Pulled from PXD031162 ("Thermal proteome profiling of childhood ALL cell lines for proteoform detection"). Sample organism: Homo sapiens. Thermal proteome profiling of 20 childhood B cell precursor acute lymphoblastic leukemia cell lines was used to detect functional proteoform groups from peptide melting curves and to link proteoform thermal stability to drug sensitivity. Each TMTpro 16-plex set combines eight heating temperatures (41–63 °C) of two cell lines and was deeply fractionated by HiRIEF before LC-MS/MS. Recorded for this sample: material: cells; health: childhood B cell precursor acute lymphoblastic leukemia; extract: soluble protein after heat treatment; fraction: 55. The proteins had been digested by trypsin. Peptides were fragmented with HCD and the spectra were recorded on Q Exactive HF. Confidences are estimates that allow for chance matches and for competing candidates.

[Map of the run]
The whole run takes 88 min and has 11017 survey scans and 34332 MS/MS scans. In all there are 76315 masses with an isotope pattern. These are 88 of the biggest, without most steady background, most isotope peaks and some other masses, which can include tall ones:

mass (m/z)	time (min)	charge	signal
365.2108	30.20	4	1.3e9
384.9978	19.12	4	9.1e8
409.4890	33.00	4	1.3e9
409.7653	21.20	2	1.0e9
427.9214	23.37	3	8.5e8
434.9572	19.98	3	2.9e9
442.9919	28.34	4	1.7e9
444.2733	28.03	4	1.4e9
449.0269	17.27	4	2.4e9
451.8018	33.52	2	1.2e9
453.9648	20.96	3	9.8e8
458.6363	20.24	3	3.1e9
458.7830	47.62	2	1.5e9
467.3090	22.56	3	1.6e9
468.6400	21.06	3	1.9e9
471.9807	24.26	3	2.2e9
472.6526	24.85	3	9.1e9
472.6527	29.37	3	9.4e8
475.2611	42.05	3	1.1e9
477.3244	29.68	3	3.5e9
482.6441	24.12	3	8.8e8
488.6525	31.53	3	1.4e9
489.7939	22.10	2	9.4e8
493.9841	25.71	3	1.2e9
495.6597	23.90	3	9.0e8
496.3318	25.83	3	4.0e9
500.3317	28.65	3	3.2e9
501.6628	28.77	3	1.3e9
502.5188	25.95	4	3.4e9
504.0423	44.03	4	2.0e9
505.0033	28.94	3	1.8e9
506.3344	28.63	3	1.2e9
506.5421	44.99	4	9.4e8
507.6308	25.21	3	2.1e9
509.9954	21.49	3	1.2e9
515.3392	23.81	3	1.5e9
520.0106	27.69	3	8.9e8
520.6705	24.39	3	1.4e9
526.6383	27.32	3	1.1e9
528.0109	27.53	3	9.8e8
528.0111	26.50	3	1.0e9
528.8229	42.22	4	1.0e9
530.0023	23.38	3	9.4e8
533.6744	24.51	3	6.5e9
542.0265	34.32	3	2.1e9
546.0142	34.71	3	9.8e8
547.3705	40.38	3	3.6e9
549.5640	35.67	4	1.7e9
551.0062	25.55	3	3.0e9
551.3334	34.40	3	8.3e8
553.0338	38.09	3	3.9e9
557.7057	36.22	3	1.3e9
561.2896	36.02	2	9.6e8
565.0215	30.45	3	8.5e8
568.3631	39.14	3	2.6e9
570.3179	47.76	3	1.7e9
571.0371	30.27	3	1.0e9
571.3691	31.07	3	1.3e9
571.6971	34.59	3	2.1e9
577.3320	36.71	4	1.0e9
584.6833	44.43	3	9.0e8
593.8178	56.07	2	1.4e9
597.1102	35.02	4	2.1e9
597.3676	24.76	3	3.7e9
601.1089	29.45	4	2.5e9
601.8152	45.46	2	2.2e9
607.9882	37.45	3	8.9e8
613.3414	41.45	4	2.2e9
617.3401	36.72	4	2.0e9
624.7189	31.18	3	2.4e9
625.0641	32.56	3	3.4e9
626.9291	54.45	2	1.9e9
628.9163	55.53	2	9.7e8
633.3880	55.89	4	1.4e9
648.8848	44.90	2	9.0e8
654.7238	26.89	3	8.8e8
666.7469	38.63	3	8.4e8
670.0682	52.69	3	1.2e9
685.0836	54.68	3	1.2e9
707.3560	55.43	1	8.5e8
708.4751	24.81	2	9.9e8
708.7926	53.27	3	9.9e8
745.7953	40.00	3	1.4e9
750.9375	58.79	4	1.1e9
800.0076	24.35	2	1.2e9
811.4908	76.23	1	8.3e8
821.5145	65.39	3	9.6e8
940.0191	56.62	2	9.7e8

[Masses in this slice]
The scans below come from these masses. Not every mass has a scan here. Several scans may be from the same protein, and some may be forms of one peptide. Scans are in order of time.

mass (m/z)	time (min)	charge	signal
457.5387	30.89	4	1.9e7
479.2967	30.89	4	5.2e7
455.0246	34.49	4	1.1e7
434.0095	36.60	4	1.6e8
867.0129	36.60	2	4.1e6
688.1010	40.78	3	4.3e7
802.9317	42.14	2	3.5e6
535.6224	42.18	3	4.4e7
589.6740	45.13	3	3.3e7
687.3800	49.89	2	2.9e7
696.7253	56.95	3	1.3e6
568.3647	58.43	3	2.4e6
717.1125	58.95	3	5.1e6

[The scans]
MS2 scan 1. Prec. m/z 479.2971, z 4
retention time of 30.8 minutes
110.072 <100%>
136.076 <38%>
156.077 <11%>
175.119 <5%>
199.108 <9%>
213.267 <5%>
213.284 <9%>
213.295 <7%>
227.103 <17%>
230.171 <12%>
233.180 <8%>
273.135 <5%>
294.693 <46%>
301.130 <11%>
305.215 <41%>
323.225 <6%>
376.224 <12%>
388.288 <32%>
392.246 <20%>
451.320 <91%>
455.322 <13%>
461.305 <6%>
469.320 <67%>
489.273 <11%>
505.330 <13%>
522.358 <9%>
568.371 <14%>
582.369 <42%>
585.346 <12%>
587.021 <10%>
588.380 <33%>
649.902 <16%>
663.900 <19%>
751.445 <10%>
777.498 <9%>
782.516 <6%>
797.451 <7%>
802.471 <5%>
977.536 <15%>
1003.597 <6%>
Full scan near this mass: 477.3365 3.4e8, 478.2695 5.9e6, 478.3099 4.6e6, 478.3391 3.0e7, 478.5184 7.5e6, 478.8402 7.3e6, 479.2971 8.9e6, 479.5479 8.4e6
Matched peaks:
| m/z | ion |
|---|---|
| 451.320 | y1 |
| 588.380 | y2 |
| 294.693 | y2(2+) |
| 751.445 | y3 |
| 376.224 | y3(2+) |
| 977.536 | y5 |
| 489.273 | y5(2+) |
| 392.246 | b1 |
| 505.330 | b2 |
| 469.320 | b3(2+) |
| 582.369 | b5(2+) |
| 663.900 | b6(2+) |
| 199.108 | PE-28 internal |
| 227.103 | PE internal |
| 273.135 | YH-28 internal |
| 301.130 | YH internal |
| 110.072 | H immonium |
| 136.076 | Y immonium |
| 305.215 | cleaved tag |
Likeliest peptide: (+304.21)-SLK(+304.21)PEYHK(+304.21)
Certainty: 99%
Source protein: PHD finger protein 3 (PHF3, Q92576)

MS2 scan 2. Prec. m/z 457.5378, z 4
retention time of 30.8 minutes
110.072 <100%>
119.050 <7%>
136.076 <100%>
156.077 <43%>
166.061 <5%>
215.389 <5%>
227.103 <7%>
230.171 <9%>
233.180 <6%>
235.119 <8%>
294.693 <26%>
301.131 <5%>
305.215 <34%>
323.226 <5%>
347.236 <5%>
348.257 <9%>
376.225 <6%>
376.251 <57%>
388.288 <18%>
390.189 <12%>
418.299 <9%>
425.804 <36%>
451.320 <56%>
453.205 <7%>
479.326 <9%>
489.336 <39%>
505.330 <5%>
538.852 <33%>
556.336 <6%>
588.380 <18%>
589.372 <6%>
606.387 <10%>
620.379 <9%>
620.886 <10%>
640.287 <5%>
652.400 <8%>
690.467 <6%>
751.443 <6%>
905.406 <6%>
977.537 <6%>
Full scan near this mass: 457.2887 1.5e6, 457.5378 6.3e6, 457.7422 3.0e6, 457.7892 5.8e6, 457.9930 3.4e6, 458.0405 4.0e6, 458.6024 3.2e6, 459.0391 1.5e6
Relative to scan 1, this peptide measures about 87.04 Da lighter. The two peak together, so the shorter may have broken off the longer in the ion source. The peaks in common include that scan's y1, y2, y2(2+), y3, y3(2+) and y5. Shifted by that mass, divided by the ion's charge: scan 1's b2 to 418.299 (b1 here), b3(2+) to 425.804 (b2(2+) here), b5(2+) to 538.852 (b4(2+) here), b6(2+) to 620.379 (b5(2+) here).
Matched peaks:
| m/z | ion |
|---|---|
| 451.320 | y1 |
| 588.380 | y2 |
| 294.693 | y2(2+) |
| 751.443 | y3 |
| 376.225 | y3(2+) |
| 977.537 | y5 |
| 418.299 | b1 |
| 425.804 | b2(2+) |
| 538.852 | b4(2+) |
| 620.379 | b5(2+) |
| 227.103 | PE internal |
| 301.131 | YH internal |
| 110.072 | H immonium |
| 136.076 | Y immonium |
| 305.215 | cleaved tag |
| 620.886 | b5(2+) iso1 |
Likeliest peptide: (+304.21)-LK(+304.21)PEYHK(+304.21)
Certainty: 98%
Source protein: PHD finger protein 3 (PHF3, Q92576)

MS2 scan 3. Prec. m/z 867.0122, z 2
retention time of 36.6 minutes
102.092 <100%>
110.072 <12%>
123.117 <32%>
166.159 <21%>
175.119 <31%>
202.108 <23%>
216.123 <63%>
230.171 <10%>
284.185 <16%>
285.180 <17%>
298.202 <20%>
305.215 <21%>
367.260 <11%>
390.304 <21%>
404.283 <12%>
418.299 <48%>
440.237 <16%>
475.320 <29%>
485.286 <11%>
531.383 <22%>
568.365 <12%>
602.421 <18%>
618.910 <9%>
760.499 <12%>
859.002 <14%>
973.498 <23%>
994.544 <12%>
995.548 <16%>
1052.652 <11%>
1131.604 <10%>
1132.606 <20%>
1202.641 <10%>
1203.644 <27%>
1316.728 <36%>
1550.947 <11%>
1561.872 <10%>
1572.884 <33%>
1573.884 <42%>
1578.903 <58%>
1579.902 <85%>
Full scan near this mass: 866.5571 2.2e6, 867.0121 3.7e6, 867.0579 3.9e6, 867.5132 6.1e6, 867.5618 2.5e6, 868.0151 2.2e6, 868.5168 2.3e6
Matched peaks:
| m/z | ion |
|---|---|
| 175.119 | y1 |
| 440.237 | y3 |
| 994.544 | y8 |
| 1131.604 | y9 |
| 1202.641 | y10 |
| 418.299 | b1 |
| 531.383 | b2 |
| 602.421 | b3 |
| 390.304 | a1 |
| 110.072 | H immonium |
| 305.215 | cleaved tag |
Likeliest peptide: (+304.21)-IIAHAQLLEQHR
Certainty: 99%
Source protein: Multifunctional protein CAD (CAD, P27708)

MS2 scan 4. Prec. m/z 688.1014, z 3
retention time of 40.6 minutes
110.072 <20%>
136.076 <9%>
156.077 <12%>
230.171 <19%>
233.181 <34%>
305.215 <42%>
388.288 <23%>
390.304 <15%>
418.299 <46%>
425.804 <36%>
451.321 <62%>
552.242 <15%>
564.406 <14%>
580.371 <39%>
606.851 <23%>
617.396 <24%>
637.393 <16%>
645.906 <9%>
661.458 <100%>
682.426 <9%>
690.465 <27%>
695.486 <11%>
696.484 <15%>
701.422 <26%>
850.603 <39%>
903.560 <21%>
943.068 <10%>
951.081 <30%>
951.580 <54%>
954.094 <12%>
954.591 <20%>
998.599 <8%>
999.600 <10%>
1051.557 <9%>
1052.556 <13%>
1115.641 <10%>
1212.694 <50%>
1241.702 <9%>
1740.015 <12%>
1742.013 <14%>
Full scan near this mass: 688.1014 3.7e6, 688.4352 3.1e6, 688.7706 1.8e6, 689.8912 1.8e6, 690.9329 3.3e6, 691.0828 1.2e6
Matched peaks:
| m/z | ion |
|---|---|
| 451.321 | y1 |
| 564.406 | y2 |
| 661.458 | y3 |
| 903.560 | y5 |
| 1115.641 | y7 |
| 1212.694 | y8 |
| 606.851 | y8(2+) |
| 418.299 | b1 |
| 850.603 | b2 |
| 425.804 | b2(2+) |
| 580.371 | b5(2+) |
| 637.393 | b6(2+) |
| 701.422 | b7(2+) |
| 390.304 | a1 |
| 682.426 | precursor-17(3+) |
| 552.242 | PPDNQ internal |
| 305.215 | cleaved tag |
Likeliest peptide: (+304.21)-LK(+304.21)PPDNQPLK(+304.21)
Certainty: 99%
Source protein: Ribosomal protein S6 kinase alpha-5 (RPS6KA5, O75582)

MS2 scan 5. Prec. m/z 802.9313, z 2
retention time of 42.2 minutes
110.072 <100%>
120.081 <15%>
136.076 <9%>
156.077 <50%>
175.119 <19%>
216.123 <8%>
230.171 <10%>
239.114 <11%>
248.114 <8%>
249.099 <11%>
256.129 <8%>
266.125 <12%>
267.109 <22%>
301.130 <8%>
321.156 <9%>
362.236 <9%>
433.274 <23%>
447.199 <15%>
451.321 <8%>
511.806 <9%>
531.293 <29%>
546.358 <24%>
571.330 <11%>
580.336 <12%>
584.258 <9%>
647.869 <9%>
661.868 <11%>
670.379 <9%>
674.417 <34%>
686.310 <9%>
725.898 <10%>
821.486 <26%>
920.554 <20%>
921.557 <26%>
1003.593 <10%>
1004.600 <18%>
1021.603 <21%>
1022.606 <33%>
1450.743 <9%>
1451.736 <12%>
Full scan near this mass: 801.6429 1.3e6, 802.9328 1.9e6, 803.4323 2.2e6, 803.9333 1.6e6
Matched peaks:
| m/z | ion |
|---|---|
| 156.077 | y1 |
| 447.199 | y3 |
| 584.258 | y4 |
| 362.236 | b1 |
| 433.274 | b2 |
| 546.358 | b3 |
| 674.417 | b4 |
| 821.486 | b5 |
| 920.554 | b6 |
| 1021.603 | b7 |
| 266.125 | y2-18 |
| 267.109 | y2-17 |
| 1003.593 | b7-18 |
| 239.114 | TH internal |
| 301.130 | HY internal |
| 110.072 | H immonium |
| 120.081 | F immonium |
| 136.076 | Y immonium |
Likeliest peptide: (+304.21)-GAIQFVTHYQH
Certainty: 99%
Source protein: Protein transport protein Sec23B (SEC23B, Q15437)

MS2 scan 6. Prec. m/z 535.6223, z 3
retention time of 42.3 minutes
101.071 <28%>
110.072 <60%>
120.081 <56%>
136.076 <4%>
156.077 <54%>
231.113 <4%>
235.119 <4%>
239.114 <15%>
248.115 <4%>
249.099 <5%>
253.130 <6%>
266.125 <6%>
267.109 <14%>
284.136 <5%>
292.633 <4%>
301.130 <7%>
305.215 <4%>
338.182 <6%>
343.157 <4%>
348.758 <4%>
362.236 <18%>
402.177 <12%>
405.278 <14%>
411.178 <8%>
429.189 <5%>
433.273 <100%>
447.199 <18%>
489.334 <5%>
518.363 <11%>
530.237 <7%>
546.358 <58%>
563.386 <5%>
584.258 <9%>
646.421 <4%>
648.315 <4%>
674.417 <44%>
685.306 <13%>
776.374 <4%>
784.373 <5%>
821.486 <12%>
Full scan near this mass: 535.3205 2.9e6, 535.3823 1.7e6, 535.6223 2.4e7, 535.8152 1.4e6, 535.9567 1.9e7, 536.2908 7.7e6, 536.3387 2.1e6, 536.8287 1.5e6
Same neutral mass as scan 5, in a different charge state and at about the same time. The peaks in common include that scan's b1, b2, b3, b4, b5, y1, y3 and y4.
Matched peaks:
| m/z | ion |
|---|---|
| 156.077 | y1 |
| 284.136 | y2 |
| 447.199 | y3 |
| 584.258 | y4 |
| 292.633 | y4(2+) |
| 685.306 | y5 |
| 343.157 | y5(2+) |
| 784.373 | y6 |
| 362.236 | b1 |
| 433.273 | b2 |
| 546.358 | b3 |
| 674.417 | b4 |
| 821.486 | b5 |
| 266.125 | y2-18 |
| 267.109 | y2-17 |
| 429.189 | y3-18 |
| 405.278 | a2 |
| 518.363 | a3 |
| 646.421 | a4 |
| 239.114 | TH internal |
| 301.130 | HY internal |
| 338.182 | VTH internal |
| 402.177 | THY internal |
| 530.237 | THYQ internal |
| 101.071 | Q immonium |
| 110.072 | H immonium |
| 120.081 | F immonium |
| 136.076 | Y immonium |
| 305.215 | cleaved tag |
Likeliest peptide: (+304.21)-GAIQFVTHYQH
Certainty: 99%
Source protein: Protein transport protein Sec23B (SEC23B, Q15437)

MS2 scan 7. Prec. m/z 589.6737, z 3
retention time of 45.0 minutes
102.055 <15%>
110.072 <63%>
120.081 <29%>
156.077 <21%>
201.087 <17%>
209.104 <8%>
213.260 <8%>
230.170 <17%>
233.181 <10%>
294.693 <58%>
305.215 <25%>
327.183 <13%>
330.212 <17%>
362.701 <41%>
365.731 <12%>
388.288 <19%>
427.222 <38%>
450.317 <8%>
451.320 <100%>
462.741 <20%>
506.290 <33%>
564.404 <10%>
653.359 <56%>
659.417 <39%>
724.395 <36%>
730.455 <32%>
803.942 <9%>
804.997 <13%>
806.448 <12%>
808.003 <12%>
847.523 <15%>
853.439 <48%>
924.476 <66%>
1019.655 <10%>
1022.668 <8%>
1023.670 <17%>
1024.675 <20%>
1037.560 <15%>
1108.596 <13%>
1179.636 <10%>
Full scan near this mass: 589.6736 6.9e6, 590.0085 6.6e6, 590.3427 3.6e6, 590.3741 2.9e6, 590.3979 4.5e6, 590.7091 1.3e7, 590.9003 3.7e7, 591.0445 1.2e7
Matched peaks:
| m/z | ion |
|---|---|
| 451.320 | y1 |
| 294.693 | y2(2+) |
| 659.417 | y3 |
| 330.212 | y3(2+) |
| 730.455 | y4 |
| 365.731 | y4(2+) |
| 506.290 | b2 |
| 653.359 | b3 |
| 724.395 | b4 |
| 853.439 | b5 |
| 924.476 | b6 |
| 1037.560 | b7 |
| 1108.596 | b8 |
| 1179.636 | b9 |
| 201.087 | AE internal |
| 209.104 | AH internal |
| 102.055 | E immonium |
| 110.072 | H immonium |
| 120.081 | F immonium |
| 305.215 | cleaved tag |
Likeliest peptide: (+304.21)-SNFAEALAAHK(+304.21)
Certainty: 99%
Source protein: Protein disulfide-isomerase (P4HB, P07237)

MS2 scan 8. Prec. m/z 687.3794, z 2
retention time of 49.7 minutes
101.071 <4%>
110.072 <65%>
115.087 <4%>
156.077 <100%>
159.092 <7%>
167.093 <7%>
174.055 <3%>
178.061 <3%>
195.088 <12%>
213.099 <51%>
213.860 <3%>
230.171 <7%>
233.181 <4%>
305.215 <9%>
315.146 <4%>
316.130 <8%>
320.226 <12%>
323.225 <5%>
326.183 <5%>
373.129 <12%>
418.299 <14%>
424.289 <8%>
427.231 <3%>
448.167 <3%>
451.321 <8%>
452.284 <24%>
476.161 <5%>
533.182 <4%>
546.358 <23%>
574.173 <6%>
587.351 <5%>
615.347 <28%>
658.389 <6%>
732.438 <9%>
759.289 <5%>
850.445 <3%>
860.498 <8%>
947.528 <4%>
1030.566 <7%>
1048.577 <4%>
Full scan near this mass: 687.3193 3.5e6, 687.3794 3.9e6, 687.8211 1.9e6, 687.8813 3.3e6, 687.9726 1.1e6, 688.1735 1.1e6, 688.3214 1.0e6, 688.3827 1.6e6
Matched peaks:
| m/z | ion |
|---|---|
| 156.077 | y1 |
| 213.099 | y2 |
| 326.183 | y3 |
| 427.231 | y4 |
| 418.299 | b1 |
| 546.358 | b2 |
| 732.438 | b3 |
| 860.498 | b4 |
| 947.528 | b5 |
| 1048.577 | b6 |
| 195.088 | y2-18 |
| 1030.566 | b6-18 |
| 315.146 | QW internal |
| 101.071 | Q immonium |
| 110.072 | H immonium |
| 159.092 | W immonium |
| 305.215 | cleaved tag |
Likeliest peptide: (+304.21)-LQWQSTLGH
Certainty: 99%
Source protein: Cullin-4B (CUL4B, Q13620)

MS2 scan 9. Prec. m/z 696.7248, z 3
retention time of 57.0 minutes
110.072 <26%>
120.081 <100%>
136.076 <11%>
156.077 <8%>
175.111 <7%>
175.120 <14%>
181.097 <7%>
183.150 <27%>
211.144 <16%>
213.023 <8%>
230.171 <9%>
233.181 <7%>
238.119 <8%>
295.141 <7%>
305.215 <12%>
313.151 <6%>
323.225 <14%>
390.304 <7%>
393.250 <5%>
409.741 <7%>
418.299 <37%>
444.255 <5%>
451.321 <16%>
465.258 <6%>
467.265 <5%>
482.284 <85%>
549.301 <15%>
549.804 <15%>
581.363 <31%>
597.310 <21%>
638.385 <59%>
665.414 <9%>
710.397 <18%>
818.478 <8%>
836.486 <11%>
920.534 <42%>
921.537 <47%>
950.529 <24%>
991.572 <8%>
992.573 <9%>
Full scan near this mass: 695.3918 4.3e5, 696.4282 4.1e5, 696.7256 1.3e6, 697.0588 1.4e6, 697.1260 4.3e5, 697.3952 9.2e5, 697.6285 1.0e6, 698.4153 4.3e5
Matched peaks:
| m/z | ion |
|---|---|
| 175.120 | y1 |
| 482.284 | y4 |
| 597.310 | y5 |
| 710.397 | y6 |
| 920.534 | y8 |
| 991.572 | y9 |
| 418.299 | b1 |
| 581.363 | b2 |
| 638.385 | b3 |
| 836.486 | b5 |
| 950.529 | b6 |
| 465.258 | y4-17 |
| 818.478 | b5-18 |
| 390.304 | a1 |
| 183.150 | PI-28 internal |
| 211.144 | PI internal |
| 295.141 | PTN-18 internal |
| 313.151 | PTN internal |
| 110.072 | H immonium |
| 120.081 | F immonium |
| 136.076 | Y immonium |
| 305.215 | cleaved tag |
| 921.537 | y8 iso1 |
| 992.573 | y9 iso1 |
Likeliest peptide: (+304.21)-LYGPTNFAPIIN(+0.98)HVAR
Certainty: 99%
Source protein: Copine-1 (CPNE1, Q99829)

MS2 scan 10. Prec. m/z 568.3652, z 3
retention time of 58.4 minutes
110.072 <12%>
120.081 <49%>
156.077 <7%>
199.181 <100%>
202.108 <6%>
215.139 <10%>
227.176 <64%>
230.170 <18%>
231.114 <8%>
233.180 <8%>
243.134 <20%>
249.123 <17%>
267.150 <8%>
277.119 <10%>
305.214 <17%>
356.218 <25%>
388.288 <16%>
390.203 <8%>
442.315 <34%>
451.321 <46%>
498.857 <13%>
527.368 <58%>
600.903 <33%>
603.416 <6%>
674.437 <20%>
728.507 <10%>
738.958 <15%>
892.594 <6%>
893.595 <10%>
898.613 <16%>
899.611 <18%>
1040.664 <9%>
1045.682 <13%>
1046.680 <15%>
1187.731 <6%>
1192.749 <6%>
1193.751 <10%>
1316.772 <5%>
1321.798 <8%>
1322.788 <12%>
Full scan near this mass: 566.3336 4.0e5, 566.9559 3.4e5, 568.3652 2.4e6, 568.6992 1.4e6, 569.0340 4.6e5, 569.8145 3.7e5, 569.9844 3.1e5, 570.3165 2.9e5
Matched peaks:
| m/z | ion |
|---|---|
| 451.321 | y1 |
| 442.315 | y2(2+) |
| 498.857 | y3(2+) |
| 527.368 | y4(2+) |
| 600.903 | y5(2+) |
| 674.437 | y6(2+) |
| 738.958 | y7(2+) |
| 227.176 | b2 |
| 356.218 | b3 |
| 199.181 | a2 |
| 215.139 | LE-28 internal |
| 243.134 | LE internal |
| 249.123 | EF-28 internal |
| 277.119 | EF internal |
| 390.203 | LEF internal |
| 603.416 | GLK(+304.21) internal |
| 120.081 | F immonium |
| 305.214 | cleaved tag |
Likeliest peptide: ILEFFGLK(+304.21)K(+304.21)
Certainty: 99%
Source protein: Protein disulfide-isomerase (P4HB, P07237)

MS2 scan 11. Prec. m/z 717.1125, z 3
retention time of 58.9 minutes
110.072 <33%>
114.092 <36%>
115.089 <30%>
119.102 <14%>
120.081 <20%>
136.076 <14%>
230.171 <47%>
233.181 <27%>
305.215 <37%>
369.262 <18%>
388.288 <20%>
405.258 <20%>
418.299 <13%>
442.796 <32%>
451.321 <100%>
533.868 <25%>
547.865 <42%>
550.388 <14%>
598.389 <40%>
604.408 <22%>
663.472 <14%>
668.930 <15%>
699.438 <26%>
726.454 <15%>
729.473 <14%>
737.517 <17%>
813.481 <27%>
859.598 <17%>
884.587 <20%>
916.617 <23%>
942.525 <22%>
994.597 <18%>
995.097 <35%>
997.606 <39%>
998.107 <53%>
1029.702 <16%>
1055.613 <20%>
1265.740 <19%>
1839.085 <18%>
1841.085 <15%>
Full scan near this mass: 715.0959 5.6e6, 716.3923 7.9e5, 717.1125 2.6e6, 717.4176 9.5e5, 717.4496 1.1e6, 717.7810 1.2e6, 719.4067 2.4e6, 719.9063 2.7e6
Matched peaks:
| m/z | ion |
|---|---|
| 451.321 | y1 |
| 598.389 | y2 |
| 699.438 | y3 |
| 813.481 | y4 |
| 942.525 | y5 |
| 1055.613 | y6 |
| 1265.740 | y8 |
| 737.517 | b1 |
| 369.262 | b1(2+) |
| 884.587 | b2 |
| 442.796 | b2(2+) |
| 547.865 | b4(2+) |
| 604.408 | b5(2+) |
| 668.930 | b6(2+) |
| 120.081 | F immonium |
| 305.215 | cleaved tag |
Likeliest peptide: (+304.21)-K(+304.21)FPLLENTFK(+304.21)
Certainty: 99%
Source protein: E3 ubiquitin-protein ligase E3D (UBE3D, Q7Z6J8)

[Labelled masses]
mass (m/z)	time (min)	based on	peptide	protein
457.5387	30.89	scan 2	(+304.21)-LK(+304.21)PEYHK(+304.21)	PHF3
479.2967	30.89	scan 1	(+304.21)-SLK(+304.21)PEYHK(+304.21)	PHF3
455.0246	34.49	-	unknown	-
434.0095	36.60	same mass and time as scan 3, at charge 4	(+304.21)-IIAHAQLLEQHR	CAD
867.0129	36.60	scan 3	(+304.21)-IIAHAQLLEQHR	CAD
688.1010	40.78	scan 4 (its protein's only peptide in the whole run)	(+304.21)-LK(+304.21)PPDNQPLK(+304.21)	RPS6KA5 (rests on one peptide)
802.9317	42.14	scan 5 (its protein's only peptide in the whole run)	(+304.21)-GAIQFVTHYQH	SEC23B (rests on one peptide)
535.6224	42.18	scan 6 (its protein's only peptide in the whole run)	(+304.21)-GAIQFVTHYQH	SEC23B (rests on one peptide)
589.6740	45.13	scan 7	(+304.21)-SNFAEALAAHK(+304.21)	P4HB
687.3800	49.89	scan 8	(+304.21)-LQWQSTLGH	CUL4B
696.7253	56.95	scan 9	(+304.21)-LYGPTNFAPIIN(+0.98)HVAR	CPNE1
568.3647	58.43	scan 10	ILEFFGLK(+304.21)K(+304.21)	P4HB
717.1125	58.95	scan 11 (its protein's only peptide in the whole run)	(+304.21)-K(+304.21)FPLLENTFK(+304.21)	UBE3D (rests on one peptide)

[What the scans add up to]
- Scans 1 and 2: 2 peptides of PHD finger protein 3 (PHF3, Q92576). These scans cover residues 188-195 of its 2039 residues.
- Scans 7 and 10: 2 peptides of Protein disulfide-isomerase (P4HB, P07237). These scans cover residues 32-42 and 301-309 of its 508 residues.